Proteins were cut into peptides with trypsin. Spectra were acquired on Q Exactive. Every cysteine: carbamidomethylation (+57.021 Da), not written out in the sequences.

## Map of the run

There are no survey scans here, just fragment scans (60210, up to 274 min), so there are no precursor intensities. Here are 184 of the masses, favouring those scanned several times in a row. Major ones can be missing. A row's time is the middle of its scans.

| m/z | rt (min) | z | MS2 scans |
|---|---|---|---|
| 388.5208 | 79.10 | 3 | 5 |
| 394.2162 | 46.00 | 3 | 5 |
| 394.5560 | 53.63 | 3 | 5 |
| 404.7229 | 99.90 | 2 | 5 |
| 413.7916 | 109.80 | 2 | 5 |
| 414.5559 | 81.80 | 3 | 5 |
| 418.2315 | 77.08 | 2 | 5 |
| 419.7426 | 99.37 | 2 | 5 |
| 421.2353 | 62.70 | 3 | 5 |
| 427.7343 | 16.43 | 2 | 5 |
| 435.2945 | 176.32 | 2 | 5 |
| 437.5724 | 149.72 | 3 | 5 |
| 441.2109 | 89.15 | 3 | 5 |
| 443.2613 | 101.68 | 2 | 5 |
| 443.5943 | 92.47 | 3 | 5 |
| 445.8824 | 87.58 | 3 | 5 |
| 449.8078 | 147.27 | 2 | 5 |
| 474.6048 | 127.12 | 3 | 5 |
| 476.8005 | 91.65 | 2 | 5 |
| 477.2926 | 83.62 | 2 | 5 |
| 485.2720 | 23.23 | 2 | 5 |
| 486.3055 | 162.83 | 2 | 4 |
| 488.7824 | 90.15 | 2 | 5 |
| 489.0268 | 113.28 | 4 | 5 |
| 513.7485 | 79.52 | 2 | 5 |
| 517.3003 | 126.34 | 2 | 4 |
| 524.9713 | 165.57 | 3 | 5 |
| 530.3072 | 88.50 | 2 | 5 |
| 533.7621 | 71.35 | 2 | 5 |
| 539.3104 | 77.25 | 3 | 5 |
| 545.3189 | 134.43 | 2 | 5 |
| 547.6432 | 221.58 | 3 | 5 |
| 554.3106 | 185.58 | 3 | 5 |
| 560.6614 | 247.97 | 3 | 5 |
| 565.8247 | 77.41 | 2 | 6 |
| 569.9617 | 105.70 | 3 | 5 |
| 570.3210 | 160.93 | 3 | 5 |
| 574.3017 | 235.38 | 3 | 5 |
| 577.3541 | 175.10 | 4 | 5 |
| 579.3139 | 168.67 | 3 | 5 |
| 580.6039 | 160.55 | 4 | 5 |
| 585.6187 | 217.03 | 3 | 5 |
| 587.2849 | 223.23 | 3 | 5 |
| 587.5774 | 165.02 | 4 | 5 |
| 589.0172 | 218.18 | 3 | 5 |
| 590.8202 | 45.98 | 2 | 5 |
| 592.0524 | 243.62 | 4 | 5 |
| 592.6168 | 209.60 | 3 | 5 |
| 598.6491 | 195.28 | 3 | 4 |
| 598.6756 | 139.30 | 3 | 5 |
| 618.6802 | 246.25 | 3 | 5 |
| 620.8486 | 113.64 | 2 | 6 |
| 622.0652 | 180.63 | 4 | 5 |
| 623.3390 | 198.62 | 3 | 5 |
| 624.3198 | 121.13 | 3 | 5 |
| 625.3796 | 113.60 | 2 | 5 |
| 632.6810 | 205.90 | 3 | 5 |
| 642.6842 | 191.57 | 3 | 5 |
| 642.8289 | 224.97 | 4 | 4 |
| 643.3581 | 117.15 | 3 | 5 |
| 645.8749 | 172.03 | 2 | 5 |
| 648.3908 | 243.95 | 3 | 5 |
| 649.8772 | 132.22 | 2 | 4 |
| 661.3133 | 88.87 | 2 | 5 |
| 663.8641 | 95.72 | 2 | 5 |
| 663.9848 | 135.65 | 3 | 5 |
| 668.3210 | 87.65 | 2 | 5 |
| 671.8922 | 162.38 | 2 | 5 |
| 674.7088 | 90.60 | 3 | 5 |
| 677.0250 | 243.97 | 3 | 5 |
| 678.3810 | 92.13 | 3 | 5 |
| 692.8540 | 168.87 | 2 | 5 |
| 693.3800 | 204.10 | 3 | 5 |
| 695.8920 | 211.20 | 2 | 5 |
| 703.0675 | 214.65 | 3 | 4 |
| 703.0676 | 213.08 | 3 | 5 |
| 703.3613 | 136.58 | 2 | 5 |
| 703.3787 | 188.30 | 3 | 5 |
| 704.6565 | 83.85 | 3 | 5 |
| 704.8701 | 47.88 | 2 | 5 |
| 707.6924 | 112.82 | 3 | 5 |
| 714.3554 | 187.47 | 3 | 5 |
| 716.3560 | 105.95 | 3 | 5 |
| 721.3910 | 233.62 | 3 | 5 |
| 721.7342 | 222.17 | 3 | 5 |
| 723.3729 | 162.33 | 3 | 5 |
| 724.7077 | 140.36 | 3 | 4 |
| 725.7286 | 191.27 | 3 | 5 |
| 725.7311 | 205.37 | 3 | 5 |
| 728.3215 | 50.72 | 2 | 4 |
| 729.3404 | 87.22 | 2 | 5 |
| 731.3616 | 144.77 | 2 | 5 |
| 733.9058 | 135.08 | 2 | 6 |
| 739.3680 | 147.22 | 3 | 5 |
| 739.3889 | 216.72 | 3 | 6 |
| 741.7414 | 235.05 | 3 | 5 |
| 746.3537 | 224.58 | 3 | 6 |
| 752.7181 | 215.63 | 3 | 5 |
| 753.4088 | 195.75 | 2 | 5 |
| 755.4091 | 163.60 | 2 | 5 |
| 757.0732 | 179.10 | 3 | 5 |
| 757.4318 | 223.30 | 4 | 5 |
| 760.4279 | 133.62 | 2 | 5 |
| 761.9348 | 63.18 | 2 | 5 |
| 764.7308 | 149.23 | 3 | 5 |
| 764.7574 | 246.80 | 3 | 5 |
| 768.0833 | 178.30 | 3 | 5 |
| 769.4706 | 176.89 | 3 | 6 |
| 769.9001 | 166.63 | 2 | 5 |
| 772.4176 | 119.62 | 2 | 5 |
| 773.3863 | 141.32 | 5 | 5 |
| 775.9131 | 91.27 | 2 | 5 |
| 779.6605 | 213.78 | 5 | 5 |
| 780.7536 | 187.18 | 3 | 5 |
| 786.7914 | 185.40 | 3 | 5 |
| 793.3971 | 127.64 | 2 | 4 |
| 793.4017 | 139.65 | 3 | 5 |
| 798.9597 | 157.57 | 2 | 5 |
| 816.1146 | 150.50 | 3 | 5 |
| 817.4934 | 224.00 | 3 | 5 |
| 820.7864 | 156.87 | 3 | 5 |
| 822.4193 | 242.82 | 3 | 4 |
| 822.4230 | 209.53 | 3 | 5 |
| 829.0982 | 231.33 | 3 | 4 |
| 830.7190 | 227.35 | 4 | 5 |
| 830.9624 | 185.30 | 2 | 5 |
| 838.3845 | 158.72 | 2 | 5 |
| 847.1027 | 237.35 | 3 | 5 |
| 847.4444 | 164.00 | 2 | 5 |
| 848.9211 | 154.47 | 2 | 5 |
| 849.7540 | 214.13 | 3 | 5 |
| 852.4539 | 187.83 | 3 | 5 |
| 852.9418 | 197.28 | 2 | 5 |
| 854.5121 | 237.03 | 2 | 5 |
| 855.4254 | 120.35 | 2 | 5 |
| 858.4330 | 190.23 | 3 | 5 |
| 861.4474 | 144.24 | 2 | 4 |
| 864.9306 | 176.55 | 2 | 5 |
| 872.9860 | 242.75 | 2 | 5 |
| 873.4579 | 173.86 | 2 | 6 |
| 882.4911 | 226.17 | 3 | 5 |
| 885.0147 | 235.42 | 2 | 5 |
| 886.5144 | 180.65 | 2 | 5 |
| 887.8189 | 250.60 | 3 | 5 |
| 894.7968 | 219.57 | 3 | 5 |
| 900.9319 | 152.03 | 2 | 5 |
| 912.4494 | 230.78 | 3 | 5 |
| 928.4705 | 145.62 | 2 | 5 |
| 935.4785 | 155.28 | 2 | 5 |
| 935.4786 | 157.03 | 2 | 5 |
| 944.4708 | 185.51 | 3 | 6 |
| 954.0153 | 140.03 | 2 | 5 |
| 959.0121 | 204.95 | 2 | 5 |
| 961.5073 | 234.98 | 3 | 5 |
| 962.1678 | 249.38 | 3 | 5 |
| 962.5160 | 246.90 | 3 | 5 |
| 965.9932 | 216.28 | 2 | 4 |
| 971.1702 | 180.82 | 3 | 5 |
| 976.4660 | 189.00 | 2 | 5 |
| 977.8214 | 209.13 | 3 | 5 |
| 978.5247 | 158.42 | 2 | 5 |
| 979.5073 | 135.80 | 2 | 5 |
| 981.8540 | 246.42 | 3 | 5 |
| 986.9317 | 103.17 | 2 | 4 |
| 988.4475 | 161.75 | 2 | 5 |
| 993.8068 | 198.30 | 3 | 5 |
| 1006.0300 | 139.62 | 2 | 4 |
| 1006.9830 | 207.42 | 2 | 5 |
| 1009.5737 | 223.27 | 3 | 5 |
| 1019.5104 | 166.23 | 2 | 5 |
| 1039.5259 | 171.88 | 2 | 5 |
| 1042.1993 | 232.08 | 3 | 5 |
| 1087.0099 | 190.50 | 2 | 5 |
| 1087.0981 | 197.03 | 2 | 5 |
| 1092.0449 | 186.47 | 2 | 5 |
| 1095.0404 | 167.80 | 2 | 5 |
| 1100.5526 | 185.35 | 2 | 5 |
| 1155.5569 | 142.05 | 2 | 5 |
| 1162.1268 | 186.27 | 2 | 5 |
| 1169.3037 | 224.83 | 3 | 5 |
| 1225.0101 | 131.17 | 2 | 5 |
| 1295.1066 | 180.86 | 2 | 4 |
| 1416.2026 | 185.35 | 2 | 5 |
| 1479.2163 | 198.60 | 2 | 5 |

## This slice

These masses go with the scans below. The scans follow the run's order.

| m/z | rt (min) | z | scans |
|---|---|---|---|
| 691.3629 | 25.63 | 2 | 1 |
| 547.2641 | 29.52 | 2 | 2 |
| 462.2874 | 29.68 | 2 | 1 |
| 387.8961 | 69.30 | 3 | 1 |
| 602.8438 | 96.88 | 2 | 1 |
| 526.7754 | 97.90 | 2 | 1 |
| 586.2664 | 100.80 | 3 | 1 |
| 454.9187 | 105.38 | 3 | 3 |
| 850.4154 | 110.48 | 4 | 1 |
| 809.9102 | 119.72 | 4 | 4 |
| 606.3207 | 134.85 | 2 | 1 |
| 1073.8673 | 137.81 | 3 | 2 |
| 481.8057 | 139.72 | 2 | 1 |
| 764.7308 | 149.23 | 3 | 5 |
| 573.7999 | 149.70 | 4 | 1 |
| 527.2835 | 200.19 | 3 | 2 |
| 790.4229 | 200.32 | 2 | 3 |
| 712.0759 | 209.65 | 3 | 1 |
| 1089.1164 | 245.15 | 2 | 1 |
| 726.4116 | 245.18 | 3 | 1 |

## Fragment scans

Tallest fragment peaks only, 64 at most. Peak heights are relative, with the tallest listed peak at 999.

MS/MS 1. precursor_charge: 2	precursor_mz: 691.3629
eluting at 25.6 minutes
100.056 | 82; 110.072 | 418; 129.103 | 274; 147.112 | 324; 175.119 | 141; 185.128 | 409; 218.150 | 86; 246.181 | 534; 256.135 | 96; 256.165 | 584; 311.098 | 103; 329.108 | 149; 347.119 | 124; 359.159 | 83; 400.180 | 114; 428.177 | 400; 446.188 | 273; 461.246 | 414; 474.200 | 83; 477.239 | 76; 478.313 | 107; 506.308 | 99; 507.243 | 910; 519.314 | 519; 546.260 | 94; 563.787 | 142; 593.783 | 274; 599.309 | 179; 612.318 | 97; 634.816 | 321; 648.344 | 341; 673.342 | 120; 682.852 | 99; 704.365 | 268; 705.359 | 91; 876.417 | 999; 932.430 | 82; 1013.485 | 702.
Marked peaks: {"110.072": "imm. H", "175.119": "y1", "185.128": "b2", "256.165": "b3", "359.159": "int. DKD", "461.246": "y4", "478.313": "a5", "506.308": "b5", "507.243": "y9^2+", "563.787": "y10^2+", "599.309": "y11^2+", "634.816": "y12^2+", "682.852": "parent-NH3^2+", "704.365": "y6", "876.417": "y8", "1013.485": "y9"}
Possible sequences: {"IAALHGDKDQASR": "99%"}

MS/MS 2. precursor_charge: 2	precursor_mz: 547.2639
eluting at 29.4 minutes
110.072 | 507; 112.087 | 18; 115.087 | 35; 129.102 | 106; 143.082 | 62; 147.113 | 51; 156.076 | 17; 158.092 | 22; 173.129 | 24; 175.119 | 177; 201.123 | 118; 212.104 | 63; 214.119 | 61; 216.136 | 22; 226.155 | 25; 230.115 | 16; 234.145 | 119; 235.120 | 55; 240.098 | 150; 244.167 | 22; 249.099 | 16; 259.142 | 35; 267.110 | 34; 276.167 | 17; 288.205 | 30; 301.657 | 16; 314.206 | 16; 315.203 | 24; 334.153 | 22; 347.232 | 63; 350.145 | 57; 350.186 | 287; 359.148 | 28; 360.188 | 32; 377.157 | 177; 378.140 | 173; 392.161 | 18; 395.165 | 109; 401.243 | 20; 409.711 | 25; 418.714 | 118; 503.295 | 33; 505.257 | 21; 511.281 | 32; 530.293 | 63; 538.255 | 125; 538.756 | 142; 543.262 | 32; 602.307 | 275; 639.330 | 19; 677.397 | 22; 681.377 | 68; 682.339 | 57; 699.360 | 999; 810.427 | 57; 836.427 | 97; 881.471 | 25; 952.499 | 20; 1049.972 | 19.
Marked peaks: {"110.072": "imm. H", "112.087": "imm. R-NH3", "158.092": "y1-NH3", "175.119": "y1", "230.115": "a2", "235.120": "int. HP", "240.098": "b2-H2O", "249.099": "int. EH-H2O", "267.110": "int. EH", "301.657": "y5^2+", "350.186": "y6^2+", "377.157": "b3-H2O", "378.140": "b3-NH3", "395.165": "b3", "418.714": "y7^2+", "505.257": "y4", "538.255": "parent-H2O^2+", "538.756": "parent-NH3^2+", "602.307": "y5", "682.339": "y6-NH3", "699.360": "y6", "836.427": "y7"}
Possible sequences: {"QEHPPLCGR": "99%"}

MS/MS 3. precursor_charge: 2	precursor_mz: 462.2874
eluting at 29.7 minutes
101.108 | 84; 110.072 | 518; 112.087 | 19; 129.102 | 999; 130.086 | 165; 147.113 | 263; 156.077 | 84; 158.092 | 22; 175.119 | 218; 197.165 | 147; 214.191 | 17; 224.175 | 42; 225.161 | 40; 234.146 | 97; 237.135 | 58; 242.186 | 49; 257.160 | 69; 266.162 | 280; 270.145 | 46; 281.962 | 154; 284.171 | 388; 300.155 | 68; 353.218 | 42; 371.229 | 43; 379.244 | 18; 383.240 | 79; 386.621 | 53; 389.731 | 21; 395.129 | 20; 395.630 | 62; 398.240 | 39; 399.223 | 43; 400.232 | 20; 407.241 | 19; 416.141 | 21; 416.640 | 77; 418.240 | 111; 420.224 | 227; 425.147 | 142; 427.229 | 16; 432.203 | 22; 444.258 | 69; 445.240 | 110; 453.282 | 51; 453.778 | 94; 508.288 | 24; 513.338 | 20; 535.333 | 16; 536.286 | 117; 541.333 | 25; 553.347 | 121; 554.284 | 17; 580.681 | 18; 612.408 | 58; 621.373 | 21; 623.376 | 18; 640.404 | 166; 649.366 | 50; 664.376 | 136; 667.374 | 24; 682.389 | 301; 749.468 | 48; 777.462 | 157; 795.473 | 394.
Marked peaks: {"101.108": "a1", "110.072": "imm. H", "129.102": "y1-H2O", "130.086": "y1-NH3", "147.113": "y1", "214.191": "a2", "224.175": "b2-H2O", "225.161": "b2-NH3", "237.135": "int. VH", "242.186": "b2", "266.162": "y2-H2O", "284.171": "y2", "300.155": "int. LEG", "353.218": "b3-H2O", "371.229": "b3", "383.240": "y3", "389.731": "y7-NH3^2+", "398.240": "y7^2+", "399.223": "int. EGLV", "407.241": "int. GLVH", "453.282": "parent-H2O^2+", "453.778": "parent-NH3^2+", "513.338": "a5", "541.333": "b5", "553.347": "y5", "612.408": "a6", "623.376": "b6-NH3", "640.404": "b6", "664.376": "y6-H2O", "682.389": "y6", "749.468": "a7", "777.462": "b7", "795.473": "y7"}
Possible sequences: {"KLEGLVHK": "99%"}

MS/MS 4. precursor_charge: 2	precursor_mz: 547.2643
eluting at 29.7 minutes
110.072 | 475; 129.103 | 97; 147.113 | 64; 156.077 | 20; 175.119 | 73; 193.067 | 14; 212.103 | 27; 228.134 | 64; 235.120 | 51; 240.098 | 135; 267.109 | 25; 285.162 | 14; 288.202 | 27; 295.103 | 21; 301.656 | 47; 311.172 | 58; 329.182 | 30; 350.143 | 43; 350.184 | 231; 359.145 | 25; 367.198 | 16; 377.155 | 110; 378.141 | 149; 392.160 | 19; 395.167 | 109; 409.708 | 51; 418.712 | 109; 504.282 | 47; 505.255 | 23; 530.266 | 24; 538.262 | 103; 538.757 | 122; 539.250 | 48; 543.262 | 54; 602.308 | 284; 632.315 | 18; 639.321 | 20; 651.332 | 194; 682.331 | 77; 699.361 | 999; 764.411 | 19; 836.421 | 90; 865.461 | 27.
Same precursor as scan 2 and at about the same time. Shared peaks include that scan's y1, y4, y5, y5^2+, y6, y6^2+, y7 and y7^2+.
Marked peaks: {"110.072": "imm. H", "175.119": "y1", "235.120": "int. HP", "240.098": "b2-H2O", "267.109": "int. EH", "301.656": "y5^2+", "350.184": "y6^2+", "377.155": "b3-H2O", "378.141": "b3-NH3", "395.167": "b3", "418.712": "y7^2+", "505.255": "y4", "538.262": "parent-H2O^2+", "602.308": "y5", "682.331": "y6-NH3", "699.361": "y6", "836.421": "y7"}
Possible sequences: {"QEHPPLCGR": "99%"}

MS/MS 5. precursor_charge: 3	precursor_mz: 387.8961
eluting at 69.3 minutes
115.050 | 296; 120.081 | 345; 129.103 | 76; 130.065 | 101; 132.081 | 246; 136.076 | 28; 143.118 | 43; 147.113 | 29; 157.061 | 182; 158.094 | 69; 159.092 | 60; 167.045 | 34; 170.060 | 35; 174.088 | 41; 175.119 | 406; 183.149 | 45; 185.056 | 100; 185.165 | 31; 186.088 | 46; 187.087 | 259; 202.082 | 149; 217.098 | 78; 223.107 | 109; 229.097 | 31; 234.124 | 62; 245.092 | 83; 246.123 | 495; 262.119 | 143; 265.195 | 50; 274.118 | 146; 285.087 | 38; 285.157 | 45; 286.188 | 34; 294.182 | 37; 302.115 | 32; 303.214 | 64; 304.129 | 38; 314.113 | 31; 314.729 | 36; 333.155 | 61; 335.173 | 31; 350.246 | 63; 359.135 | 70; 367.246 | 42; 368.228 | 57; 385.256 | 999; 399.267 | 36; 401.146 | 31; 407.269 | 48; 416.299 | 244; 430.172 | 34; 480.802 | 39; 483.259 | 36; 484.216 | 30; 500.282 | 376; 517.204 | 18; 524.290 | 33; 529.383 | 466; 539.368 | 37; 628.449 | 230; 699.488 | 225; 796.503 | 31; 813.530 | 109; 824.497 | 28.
Marked peaks: {"120.081": "imm. F", "158.094": "y1-NH3", "174.088": "a2", "175.119": "y1", "185.056": "b2-NH3", "202.082": "b2", "265.195": "y4^2+", "285.157": "int. NAV", "286.188": "y2-NH3", "303.214": "y2", "314.729": "y5^2+", "333.155": "int. FNA", "350.246": "y6^2+", "399.267": "y3-NH3", "407.269": "y7^2+", "416.299": "y3", "480.802": "y8^2+", "517.204": "b5-NH3", "529.383": "y4", "628.449": "y5", "699.488": "y6", "796.503": "y7-NH3", "813.530": "y7"}
Possible sequences: {"SNFNAVILKR": "99%"}

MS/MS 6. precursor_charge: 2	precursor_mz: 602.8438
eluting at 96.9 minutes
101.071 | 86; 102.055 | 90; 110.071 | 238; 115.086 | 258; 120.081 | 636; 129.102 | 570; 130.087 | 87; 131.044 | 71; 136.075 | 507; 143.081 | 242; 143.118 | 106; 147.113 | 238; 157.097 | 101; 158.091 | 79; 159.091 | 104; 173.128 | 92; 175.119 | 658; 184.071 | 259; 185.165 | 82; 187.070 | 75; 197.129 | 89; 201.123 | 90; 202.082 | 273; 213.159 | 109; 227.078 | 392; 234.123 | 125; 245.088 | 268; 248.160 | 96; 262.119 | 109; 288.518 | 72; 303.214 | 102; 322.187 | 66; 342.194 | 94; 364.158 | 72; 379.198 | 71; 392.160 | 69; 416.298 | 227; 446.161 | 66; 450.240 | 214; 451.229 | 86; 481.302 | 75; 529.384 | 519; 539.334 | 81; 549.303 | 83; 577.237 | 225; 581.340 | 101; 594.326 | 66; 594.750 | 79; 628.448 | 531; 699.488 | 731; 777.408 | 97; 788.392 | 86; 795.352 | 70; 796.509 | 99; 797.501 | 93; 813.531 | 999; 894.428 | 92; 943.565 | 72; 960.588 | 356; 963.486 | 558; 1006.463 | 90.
Against scan 5, the neutral mass is about 43.01 Da heavier. Recurring here: scan 5's y1, y2, y3, y4, y5, y6 and y7. Shifted by that mass: that scan's b2 to 245.088.
Marked peaks: {"120.081": "imm. F", "131.044": "b1", "158.091": "y1-NH3", "175.119": "y1", "185.165": "int. VI-CO", "213.159": "int. VI", "227.078": "b2-H2O", "234.123": "int. NF-CO", "245.088": "b2", "262.119": "int. NF", "303.214": "y2", "364.158": "a3", "392.160": "b3", "416.298": "y3", "529.384": "y4", "577.237": "b5", "594.326": "parent-NH3^2+", "628.448": "y5", "699.488": "y6", "796.509": "y7-NH3", "813.531": "y7", "943.565": "y8-NH3"}
Possible sequences: {"(+43.01)-SNFNAVILKR": "90%"}

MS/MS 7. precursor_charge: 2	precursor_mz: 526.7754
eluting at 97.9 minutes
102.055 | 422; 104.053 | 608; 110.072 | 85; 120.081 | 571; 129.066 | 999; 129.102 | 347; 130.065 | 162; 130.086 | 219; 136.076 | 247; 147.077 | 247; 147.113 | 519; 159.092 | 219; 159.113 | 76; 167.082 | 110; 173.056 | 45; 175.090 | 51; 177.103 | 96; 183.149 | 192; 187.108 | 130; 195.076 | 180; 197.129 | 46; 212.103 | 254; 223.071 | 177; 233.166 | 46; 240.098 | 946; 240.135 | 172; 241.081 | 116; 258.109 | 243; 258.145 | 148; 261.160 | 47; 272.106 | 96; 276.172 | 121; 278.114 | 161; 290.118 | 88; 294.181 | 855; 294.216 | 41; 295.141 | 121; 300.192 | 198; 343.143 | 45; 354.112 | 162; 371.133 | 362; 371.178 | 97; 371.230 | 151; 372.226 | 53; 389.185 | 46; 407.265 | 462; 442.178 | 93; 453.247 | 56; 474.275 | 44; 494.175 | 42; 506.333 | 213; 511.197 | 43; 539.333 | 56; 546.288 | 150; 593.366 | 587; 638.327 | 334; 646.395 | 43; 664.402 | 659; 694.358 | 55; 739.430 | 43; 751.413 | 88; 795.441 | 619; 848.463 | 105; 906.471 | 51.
Marked peaks: no ion series assigned
Possible sequences: unidentified

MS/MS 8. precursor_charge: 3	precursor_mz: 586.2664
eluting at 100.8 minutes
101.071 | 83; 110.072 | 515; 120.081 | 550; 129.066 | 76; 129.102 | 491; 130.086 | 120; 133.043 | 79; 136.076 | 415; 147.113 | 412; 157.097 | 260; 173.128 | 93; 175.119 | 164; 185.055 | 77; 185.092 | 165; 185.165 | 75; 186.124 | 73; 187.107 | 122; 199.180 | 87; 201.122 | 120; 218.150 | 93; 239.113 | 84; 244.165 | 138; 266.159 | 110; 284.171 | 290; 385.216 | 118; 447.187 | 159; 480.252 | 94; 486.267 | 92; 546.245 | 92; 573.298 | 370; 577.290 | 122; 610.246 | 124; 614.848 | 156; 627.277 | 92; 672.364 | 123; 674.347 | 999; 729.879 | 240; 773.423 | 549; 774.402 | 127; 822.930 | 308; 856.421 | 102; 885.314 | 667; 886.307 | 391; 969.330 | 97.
Marked peaks: {"110.072": "imm. H", "120.081": "imm. F", "129.102": "y1-H2O", "130.086": "y1-NH3", "133.043": "imm. C(cam)", "136.076": "imm. Y", "147.113": "y1", "157.097": "a2", "173.128": "int. VT-CO", "185.092": "b2", "201.122": "int. VT", "239.113": "int. TH", "266.159": "y2-H2O", "284.171": "y2", "385.216": "y3", "447.187": "b4", "486.267": "y4", "573.298": "y5", "610.246": "b5", "674.347": "y6", "773.423": "y7", "885.314": "b7"}
Possible sequences: {"SPFDYCDVVTSTTHK": "99%"}

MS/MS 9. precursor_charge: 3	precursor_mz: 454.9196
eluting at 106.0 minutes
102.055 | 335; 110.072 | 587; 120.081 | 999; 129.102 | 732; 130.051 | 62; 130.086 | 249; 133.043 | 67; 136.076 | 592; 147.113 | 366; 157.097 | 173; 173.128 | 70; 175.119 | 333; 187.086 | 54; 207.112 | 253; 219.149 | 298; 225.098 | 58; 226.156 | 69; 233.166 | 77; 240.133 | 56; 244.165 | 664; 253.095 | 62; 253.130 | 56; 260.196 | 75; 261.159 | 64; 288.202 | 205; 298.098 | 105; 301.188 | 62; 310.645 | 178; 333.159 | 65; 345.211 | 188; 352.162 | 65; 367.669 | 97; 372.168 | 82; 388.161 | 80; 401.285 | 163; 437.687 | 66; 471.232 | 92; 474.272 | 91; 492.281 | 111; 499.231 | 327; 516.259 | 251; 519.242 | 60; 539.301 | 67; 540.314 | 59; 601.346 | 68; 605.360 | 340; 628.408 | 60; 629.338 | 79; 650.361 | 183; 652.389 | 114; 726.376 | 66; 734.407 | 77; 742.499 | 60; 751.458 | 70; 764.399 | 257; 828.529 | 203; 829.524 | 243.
Marked peaks: {"102.055": "imm. E", "120.081": "imm. F", "129.102": "y1-H2O", "130.086": "y1-NH3", "133.043": "imm. C(cam)", "147.113": "y1", "226.156": "y2-H2O", "244.165": "y2", "345.211": "y3", "388.161": "int. LCN", "474.272": "y4-H2O", "492.281": "y4", "499.231": "b4-NH3", "516.259": "b4", "601.346": "a5", "605.360": "y5", "629.338": "b5", "734.407": "y6"}
Possible sequences: {"KLCNLELFTPK": "99%"}

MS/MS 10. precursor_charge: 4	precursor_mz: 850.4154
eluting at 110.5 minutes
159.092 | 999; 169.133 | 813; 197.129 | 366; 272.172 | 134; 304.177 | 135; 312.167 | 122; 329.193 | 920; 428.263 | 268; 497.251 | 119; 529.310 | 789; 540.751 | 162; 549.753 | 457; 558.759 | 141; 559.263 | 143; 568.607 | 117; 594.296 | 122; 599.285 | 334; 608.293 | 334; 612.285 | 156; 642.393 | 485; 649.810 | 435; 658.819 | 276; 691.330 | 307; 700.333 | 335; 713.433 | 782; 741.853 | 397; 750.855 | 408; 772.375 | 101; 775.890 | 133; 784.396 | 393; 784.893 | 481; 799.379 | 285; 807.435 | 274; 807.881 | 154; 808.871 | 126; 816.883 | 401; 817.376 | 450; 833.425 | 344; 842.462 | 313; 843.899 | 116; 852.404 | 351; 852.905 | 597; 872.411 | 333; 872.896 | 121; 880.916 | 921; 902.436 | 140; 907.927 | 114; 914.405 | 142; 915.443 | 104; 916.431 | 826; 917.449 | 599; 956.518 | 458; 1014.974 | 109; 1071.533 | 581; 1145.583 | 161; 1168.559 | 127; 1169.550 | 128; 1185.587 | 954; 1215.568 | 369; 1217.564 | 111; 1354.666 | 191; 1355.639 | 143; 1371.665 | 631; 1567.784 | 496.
Marked peaks: {"159.092": "imm. W", "169.133": "int. PV-CO", "197.129": "int. PV", "272.172": "y2", "304.177": "b2", "312.167": "y3-NH3", "329.193": "y3", "428.263": "y4", "497.251": "int. PVWN", "529.310": "y5", "549.753": "b10-H2O^2+", "558.759": "b10^2+", "559.263": "b10^2+ 13C", "568.607": "b16^3+", "599.285": "b11-H2O^2+", "608.293": "b11^2+", "642.393": "y6", "649.810": "b12-H2O^2+", "658.819": "b12^2+", "700.333": "b13-H2O^2+", "713.433": "y7", "750.855": "b14-H2O^2+", "775.890": "y14-NH3^2+", "784.396": "y14^2+", "784.893": "y14^2+ 13C", "799.379": "b7", "807.881": "b15-H2O^2+", "816.883": "b15^2+", "842.462": "y8", "843.899": "b16-NH3^2+", "852.404": "b16^2+", "852.905": "b16^2+ 13C", "872.411": "b17-NH3^2+", "880.916": "b17^2+", "907.927": "b18-NH3^2+", "914.405": "b8", "916.431": "b18^2+", "956.518": "y9", "1071.533": "y10", "1168.559": "y11-NH3", "1185.587": "y11", "1215.568": "b11", "1371.665": "y12", "1567.784": "y14"}
Possible sequences: {"FRPSSSHDTTVTTTNAGAPVWNDNEALTVGPR": "99%"}

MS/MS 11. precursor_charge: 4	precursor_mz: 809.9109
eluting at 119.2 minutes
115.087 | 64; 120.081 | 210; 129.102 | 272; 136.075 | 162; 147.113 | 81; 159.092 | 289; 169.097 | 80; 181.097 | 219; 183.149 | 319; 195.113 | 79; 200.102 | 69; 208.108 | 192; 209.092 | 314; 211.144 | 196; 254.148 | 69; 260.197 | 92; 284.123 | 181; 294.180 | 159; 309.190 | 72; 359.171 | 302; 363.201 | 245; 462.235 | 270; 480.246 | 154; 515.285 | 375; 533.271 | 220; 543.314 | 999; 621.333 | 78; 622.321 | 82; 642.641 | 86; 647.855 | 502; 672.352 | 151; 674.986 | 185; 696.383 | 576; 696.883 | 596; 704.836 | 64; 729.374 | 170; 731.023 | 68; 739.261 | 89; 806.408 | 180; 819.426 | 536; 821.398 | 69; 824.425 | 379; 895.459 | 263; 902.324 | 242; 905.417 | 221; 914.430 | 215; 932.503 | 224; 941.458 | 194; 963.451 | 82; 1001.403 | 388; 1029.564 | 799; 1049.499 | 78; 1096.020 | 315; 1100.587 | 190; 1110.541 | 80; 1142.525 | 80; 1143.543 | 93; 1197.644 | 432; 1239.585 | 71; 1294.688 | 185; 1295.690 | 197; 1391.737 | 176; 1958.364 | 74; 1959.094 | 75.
Marked peaks: {"120.081": "imm. F", "129.102": "y1-H2O", "136.075": "imm. Y", "147.113": "y1", "169.097": "int. PA", "183.149": "int. PI-CO", "195.113": "int. PP", "200.102": "int. AQ", "208.108": "b2-H2O", "209.092": "b2-NH3", "211.144": "int. PI", "260.197": "y2", "284.123": "int. EPG", "363.201": "int. PPPA", "480.246": "b5-NH3", "515.285": "y9^2+", "543.314": "y5", "621.333": "b7-H2O", "622.321": "b7-NH3", "647.855": "y12^2+", "672.352": "y6", "696.383": "y13^2+", "696.883": "y13^2+ 13C", "806.408": "b9-H2O", "819.426": "y7", "824.425": "b9", "895.459": "b10", "914.430": "b18-H2O^2+", "932.503": "y8", "963.451": "b19-NH3^2+", "1029.564": "y9", "1049.499": "b12-H2O", "1096.020": "b22-NH3^2+", "1100.587": "y10", "1197.644": "y11", "1294.688": "y12", "1295.690": "y12 13C", "1391.737": "y13"}
Possible sequences: {"QPIGTAAQGAGDDKDYKEPPPAPLFEPGELK": "90%"}

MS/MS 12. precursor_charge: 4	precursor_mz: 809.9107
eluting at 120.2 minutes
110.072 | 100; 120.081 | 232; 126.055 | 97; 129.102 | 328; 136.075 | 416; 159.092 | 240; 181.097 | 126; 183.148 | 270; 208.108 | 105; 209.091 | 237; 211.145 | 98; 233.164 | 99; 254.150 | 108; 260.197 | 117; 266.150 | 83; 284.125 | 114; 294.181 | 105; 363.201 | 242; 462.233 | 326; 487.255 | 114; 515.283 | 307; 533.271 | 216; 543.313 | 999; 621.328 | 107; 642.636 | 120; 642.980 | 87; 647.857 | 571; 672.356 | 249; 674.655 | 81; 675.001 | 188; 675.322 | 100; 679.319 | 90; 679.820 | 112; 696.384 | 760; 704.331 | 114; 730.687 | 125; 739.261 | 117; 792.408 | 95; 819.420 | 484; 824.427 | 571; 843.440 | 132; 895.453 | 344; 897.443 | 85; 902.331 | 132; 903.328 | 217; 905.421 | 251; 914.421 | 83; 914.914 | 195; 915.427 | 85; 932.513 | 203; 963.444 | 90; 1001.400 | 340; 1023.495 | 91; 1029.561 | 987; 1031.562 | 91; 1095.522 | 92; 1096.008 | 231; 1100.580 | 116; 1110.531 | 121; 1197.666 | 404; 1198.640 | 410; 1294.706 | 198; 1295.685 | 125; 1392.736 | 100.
The same precursor as scan 11. The peaks in common include scan 11's y7, y8, y9, y9^2+, y11, y12, y12^2+ and y13^2+.
Marked peaks: {"120.081": "imm. F", "129.102": "y1-H2O", "136.075": "imm. Y", "183.148": "int. PI-CO", "208.108": "b2-H2O", "209.091": "b2-NH3", "211.145": "int. PI", "260.197": "y2", "266.150": "int. PPA", "284.125": "int. EPG", "363.201": "int. PPPA", "487.255": "int. PLFE", "515.283": "y9^2+", "543.313": "y5", "621.328": "b7-H2O", "647.857": "y12^2+", "672.356": "y6", "696.384": "y13^2+", "704.331": "b15-H2O^2+", "819.420": "y7", "824.427": "b9", "895.453": "b10", "914.421": "b18-H2O^2+", "914.914": "b18-NH3^2+", "932.513": "y8", "963.444": "b19-NH3^2+", "1029.561": "y9", "1095.522": "b22-H2O^2+", "1096.008": "b22-NH3^2+", "1197.666": "y11", "1294.706": "y12"}
Possible sequences: {"QPIGTAAQGAGDDKDYKEPPPAPLFEPGELK": "90%"}

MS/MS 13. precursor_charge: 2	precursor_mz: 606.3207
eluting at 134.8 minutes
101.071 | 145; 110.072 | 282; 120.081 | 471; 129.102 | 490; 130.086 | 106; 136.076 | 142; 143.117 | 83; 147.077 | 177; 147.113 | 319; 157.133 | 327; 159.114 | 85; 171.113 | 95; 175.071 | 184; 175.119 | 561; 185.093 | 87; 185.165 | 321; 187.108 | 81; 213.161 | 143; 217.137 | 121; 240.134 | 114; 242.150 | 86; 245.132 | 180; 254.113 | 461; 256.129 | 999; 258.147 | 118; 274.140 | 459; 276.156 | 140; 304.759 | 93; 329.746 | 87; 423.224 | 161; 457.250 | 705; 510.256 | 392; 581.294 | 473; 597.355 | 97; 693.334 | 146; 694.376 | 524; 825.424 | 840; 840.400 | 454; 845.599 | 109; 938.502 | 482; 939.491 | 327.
Marked peaks: {"120.081": "imm. F", "129.102": "y1-H2O", "130.086": "y1-NH3", "147.077": "a2", "147.113": "y1", "159.114": "int. SV-CO", "175.071": "b2", "185.165": "int. VL-CO", "187.108": "int. SV", "213.161": "int. VL", "217.137": "int. LM-CO", "245.132": "int. LM", "256.129": "b3-H2O", "258.147": "y2-H2O", "274.140": "b3", "276.156": "y2", "423.224": "y3", "510.256": "y4", "581.294": "y5", "694.376": "y6", "825.424": "y7", "938.502": "y8"}
Possible sequences: {"SSVLMLASFEK": "99%"}

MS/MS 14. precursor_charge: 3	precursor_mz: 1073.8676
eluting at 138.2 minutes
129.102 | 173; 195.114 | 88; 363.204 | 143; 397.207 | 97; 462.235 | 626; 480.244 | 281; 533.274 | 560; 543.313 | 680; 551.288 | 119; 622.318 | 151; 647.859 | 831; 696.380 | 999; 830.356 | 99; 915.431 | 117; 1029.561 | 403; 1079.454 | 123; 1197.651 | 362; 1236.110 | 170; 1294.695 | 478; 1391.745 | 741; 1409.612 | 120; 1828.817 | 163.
Compared with scan 12, this peptide measures about 17.03 Da lighter. Recurring here: that scan's y5, y9, y11, y12, y12^2+ and y13^2+.
Marked peaks: {"129.102": "y1-H2O", "195.114": "int. PP", "363.204": "int. PPPA", "397.207": "int. PGEL", "462.235": "b5-H2O", "480.244": "b5", "533.274": "b6-H2O", "543.313": "y5", "551.288": "b6", "622.318": "b7", "647.859": "y12^2+", "696.380": "y13^2+", "1029.561": "y9", "1197.651": "y11", "1294.695": "y12", "1391.745": "y13", "1828.817": "b18"}
Possible sequences: {"(-17.03)-QPIGTAAQGAGDDKDYKEPPPAPLFEPGELK": "90%"}

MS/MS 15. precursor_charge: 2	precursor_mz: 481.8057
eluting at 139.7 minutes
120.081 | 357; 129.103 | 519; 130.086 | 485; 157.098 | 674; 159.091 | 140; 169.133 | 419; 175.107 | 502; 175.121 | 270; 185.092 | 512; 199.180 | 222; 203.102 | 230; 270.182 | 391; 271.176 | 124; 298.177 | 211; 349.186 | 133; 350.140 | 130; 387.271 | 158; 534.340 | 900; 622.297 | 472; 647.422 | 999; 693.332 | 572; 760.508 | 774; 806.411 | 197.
Marked peaks: {"120.081": "imm. F", "175.107": "a2", "175.121": "y1", "185.092": "b2-H2O", "203.102": "b2", "271.176": "y2-NH3", "298.177": "b3-H2O", "387.271": "y3", "534.340": "y4", "647.422": "y5", "760.508": "y6"}
Possible sequences: {"TTLLFVIR": "99%"}

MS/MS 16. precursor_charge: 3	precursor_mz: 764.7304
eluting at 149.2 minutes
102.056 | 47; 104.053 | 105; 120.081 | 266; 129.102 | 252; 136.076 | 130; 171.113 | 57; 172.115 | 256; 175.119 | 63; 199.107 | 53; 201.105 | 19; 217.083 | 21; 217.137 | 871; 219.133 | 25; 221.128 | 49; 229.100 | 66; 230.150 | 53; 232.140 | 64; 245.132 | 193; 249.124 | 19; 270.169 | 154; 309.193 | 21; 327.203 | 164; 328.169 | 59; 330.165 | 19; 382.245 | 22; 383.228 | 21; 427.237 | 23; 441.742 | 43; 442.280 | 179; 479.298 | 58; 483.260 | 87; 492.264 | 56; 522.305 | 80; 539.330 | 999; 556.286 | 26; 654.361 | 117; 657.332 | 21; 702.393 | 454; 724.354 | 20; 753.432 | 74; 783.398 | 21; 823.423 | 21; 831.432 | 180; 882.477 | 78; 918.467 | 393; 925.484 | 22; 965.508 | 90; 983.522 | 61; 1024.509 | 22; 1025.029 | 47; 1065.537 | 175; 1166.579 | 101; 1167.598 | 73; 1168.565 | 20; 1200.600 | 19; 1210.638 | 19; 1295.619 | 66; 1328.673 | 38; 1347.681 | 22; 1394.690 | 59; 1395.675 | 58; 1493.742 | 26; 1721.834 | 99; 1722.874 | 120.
Marked peaks: {"102.056": "imm. E", "104.053": "imm. M", "120.081": "imm. F", "136.076": "imm. Y", "171.113": "int. LG", "175.119": "y1", "199.107": "int. PT", "201.105": "int. PM-CO", "217.083": "int. SE", "217.137": "a2", "221.128": "int. TF-CO", "229.100": "int. PM", "230.150": "int. TK", "232.140": "y2", "245.132": "b2", "249.124": "int. TF", "270.169": "y5^2+", "309.193": "int. PTK-H2O", "327.203": "int. PTK", "328.169": "int. PMV", "330.165": "int. VET", "427.237": "int. PMVV", "442.280": "y4", "522.305": "y5-NH3", "539.330": "y5", "654.361": "int. PTKPMV", "657.332": "int. PMVVET", "702.393": "y6", "831.432": "y7", "918.467": "y8", "925.484": "y16^2+", "1065.537": "y9", "1166.579": "y10", "1210.638": "b11-NH3", "1295.619": "y11", "1394.690": "y12", "1493.742": "y13", "1721.834": "y15"}
Possible sequences: {"MIPTKPMVVETFSEYPPLGR": "99%"}

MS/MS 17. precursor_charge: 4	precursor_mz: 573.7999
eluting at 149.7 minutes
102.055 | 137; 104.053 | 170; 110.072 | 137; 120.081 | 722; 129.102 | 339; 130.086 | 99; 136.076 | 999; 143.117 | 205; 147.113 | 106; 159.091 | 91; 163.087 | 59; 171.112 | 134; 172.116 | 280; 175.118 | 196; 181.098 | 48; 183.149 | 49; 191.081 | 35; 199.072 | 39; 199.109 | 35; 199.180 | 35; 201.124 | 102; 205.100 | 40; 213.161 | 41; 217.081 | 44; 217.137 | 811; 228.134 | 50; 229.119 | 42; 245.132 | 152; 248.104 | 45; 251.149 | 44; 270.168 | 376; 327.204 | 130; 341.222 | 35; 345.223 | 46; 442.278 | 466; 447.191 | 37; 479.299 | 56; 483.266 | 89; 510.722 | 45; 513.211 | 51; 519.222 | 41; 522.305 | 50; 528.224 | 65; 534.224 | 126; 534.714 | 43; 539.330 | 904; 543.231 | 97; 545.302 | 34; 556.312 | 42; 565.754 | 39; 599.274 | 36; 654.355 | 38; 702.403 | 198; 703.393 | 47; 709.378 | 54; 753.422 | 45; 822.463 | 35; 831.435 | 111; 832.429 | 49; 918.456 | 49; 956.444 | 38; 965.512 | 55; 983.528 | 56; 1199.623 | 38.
Same neutral mass as scan 16, at another charge and at about the same time. Recurring here: that scan's b2, y1, y4, y5, y5^2+, y6, y7 and y8.
Marked peaks: {"102.055": "imm. E", "104.053": "imm. M", "120.081": "imm. F", "136.076": "imm. Y", "143.117": "int. LG-CO", "171.112": "int. LG", "175.118": "y1", "181.098": "int. PT-H2O", "199.072": "int. SE-H2O", "199.109": "int. PT", "201.124": "int. VE-CO", "217.081": "int. SE", "217.137": "a2", "229.119": "int. VE", "245.132": "b2", "270.168": "y5^2+", "327.204": "int. PTK", "345.223": "y3", "442.278": "y4", "522.305": "y5-NH3", "539.330": "y5", "702.403": "y6", "831.435": "y7", "918.456": "y8"}
Possible sequences: {"MIPTKPMVVETFSEYPPLGR": "90%"}

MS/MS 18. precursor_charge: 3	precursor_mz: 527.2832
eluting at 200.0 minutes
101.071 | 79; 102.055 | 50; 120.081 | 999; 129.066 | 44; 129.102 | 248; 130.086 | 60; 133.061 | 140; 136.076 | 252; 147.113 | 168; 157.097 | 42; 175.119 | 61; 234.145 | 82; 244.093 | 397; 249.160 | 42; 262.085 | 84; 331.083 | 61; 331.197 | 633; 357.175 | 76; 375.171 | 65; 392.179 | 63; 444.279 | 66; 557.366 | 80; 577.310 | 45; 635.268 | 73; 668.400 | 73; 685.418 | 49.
Marked peaks: {"101.071": "imm. Q", "120.081": "imm. F", "129.102": "y1-H2O", "130.086": "y1-NH3", "136.076": "imm. Y", "147.113": "y1", "157.097": "y3-H2O^2+", "234.145": "y2", "244.093": "b2", "331.197": "y3", "357.175": "b3", "392.179": "int. IYD", "444.279": "y4", "557.366": "y5", "635.268": "b5", "668.400": "y6-NH3", "685.418": "y6"}
Possible sequences: {"DQIYDIFQLLPSK": "99%"}

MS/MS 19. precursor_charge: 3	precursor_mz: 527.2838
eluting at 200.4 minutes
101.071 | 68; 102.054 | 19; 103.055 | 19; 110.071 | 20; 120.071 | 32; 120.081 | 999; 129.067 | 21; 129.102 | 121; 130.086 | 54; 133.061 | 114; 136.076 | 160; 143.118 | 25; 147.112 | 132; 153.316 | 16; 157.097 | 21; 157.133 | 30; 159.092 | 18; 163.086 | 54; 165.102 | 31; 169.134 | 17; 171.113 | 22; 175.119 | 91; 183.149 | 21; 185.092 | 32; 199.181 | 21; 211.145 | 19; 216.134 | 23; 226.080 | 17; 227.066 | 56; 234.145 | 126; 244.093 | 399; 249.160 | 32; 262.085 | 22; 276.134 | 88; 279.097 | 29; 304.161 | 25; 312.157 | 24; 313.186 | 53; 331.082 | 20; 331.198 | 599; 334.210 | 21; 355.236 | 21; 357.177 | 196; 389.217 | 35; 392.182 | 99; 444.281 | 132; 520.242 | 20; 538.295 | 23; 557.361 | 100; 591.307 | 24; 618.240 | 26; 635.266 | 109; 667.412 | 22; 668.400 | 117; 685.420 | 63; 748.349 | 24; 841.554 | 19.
Same precursor as scan 18 and at about the same time. Recurring here: that scan's b3, b5, y1, y2, y3, y4, y5 and y6.
Marked peaks: {"101.071": "imm. Q", "120.081": "imm. F", "129.102": "y1-H2O", "130.086": "y1-NH3", "136.076": "imm. Y", "147.112": "y1", "157.097": "y3-H2O^2+", "183.149": "int. LP-CO", "185.092": "int. PS", "211.145": "int. LP", "216.134": "y2-H2O", "226.080": "b2-H2O", "227.066": "b2-NH3", "234.145": "y2", "244.093": "b2", "276.134": "int. FQ", "279.097": "int. YD", "313.186": "y3-H2O", "331.198": "y3", "334.210": "y6-H2O^2+", "355.236": "int. QLL", "357.177": "b3", "389.217": "int. IFQ", "392.182": "int. IYD", "444.281": "y4", "520.242": "b4", "557.361": "y5", "618.240": "b5-NH3", "635.266": "b5", "667.412": "y6-H2O", "668.400": "y6-NH3", "685.420": "y6", "748.349": "b6"}
Possible sequences: {"DQIYDIFQLLPSK": "99%"}

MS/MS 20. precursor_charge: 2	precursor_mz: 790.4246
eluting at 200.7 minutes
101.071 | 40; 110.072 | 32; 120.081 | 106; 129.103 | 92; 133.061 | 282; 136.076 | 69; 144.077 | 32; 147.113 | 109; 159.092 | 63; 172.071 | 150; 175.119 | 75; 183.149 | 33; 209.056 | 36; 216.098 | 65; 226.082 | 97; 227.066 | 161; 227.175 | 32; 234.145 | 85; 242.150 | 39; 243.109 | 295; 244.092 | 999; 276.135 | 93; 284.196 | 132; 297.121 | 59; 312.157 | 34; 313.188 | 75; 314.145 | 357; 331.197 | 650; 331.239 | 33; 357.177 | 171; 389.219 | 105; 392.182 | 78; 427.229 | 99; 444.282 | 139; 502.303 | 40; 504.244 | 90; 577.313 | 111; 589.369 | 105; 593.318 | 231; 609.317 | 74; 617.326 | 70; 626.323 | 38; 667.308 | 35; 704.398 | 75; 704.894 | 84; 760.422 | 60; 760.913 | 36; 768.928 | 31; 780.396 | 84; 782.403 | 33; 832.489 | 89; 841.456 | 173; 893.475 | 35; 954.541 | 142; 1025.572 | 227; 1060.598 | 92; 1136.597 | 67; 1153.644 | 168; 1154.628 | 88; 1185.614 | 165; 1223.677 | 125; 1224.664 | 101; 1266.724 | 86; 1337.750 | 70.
Same neutral mass as scan 19, in a different charge state and at about the same time. The peaks in common include scan 19's b2, b3, y1, y2, y3 and y4.
Marked peaks: {"101.071": "imm. Q", "120.081": "imm. F", "129.103": "y1-H2O", "136.076": "imm. Y", "147.113": "y1", "216.098": "a2", "226.082": "b2-H2O", "227.066": "b2-NH3", "234.145": "y2", "244.092": "b2", "313.188": "y3-H2O", "331.197": "y3", "357.177": "b3", "389.219": "int. IFQ", "392.182": "int. IYD", "444.282": "y4", "502.303": "int. IFQL", "504.244": "int. DIFQ", "832.489": "y7", "1060.598": "y9", "1223.677": "y10"}
Possible sequences: {"DQIYDIFQLLPSK": "99%"}

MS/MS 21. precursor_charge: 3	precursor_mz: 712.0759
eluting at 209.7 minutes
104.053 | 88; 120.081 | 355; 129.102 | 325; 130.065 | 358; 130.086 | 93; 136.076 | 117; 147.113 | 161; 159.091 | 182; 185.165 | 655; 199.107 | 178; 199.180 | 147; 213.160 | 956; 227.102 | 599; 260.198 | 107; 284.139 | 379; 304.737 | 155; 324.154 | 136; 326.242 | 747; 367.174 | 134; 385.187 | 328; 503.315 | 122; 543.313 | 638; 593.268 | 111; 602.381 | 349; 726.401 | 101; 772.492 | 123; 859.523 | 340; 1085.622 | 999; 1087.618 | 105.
Marked peaks: {"129.102": "y1-H2O", "130.086": "y1-NH3", "147.113": "y1", "159.091": "imm. W", "185.165": "a2", "199.107": "int. TP", "213.160": "b2", "227.102": "int. PE", "260.198": "y2", "284.139": "int. PW", "324.154": "int. PEP", "326.242": "b3", "367.174": "int. PWT-H2O", "385.187": "int. PWT", "503.315": "y5", "543.313": "y11^2+", "602.381": "y6", "726.401": "y14-H2O^2+", "772.492": "y8", "859.523": "y9", "1085.622": "y11"}
Possible sequences: {"IVLLPEPWTPESGLVTAALK": "90%"}

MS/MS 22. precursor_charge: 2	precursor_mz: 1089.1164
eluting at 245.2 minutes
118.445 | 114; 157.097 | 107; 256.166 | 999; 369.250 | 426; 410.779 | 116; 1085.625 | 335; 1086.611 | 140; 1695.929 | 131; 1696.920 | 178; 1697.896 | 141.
Marked peaks: {"157.097": "b1", "256.166": "b2", "369.250": "b3", "1085.625": "y11"}
Possible sequences: {"(+43.01)-IVLLPEPWTPESGLVTAALK": "40%"}

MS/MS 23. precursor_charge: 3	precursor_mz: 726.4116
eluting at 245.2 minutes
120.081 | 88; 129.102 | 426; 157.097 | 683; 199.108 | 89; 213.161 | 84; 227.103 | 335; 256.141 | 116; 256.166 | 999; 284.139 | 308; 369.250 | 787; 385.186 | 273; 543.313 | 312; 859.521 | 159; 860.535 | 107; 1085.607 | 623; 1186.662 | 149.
Marked peaks: {"129.102": "a1", "157.097": "b1", "199.108": "int. TP", "213.161": "int. VL", "227.103": "int. PE", "256.166": "b2", "284.139": "int. PW", "369.250": "b3", "385.186": "int. PWT", "543.313": "y11^2+", "859.521": "y9", "1085.607": "y11", "1186.662": "y12"}
Possible sequences: {"(+43.01)-IVLLPEPWTPESGLVTAALK": "40%"}

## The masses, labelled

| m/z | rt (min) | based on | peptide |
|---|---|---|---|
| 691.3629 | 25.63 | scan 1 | IAALHGDKDQASR |
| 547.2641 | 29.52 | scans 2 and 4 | QEHPPLCGR |
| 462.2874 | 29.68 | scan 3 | KLEGLVHK |
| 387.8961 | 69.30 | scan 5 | SNFNAVILKR |
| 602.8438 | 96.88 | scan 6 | (+43.01)-SNFNAVILKR |
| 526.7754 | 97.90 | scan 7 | unknown |
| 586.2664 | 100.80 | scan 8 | SPFDYCDVVTSTTHK |
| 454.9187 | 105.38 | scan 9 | KLCNLELFTPK |
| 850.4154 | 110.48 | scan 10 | FRPSSSHDTTVTTTNAGAPVWNDNEALTVGPR |
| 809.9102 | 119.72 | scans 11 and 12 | QPIGTAAQGAGDDKDYKEPPPAPLFEPGELK |
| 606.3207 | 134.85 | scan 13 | SSVLMLASFEK |
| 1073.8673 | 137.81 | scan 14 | (-17.03)-QPIGTAAQGAGDDKDYKEPPPAPLFEPGELK |
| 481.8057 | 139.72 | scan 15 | TTLLFVIR |
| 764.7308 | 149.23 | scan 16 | MIPTKPMVVETFSEYPPLGR |
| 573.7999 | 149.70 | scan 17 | MIPTKPMVVETFSEYPPLGR |
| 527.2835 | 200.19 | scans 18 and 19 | DQIYDIFQLLPSK |
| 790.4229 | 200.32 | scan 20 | DQIYDIFQLLPSK |
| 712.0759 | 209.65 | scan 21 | IVLLPEPWTPESGLVTAALK |
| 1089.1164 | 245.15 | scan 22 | (+43.01)-IVLLPEPWTPESGLVTAALK (only a guess) |
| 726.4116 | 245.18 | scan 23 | (+43.01)-IVLLPEPWTPESGLVTAALK (only a guess) |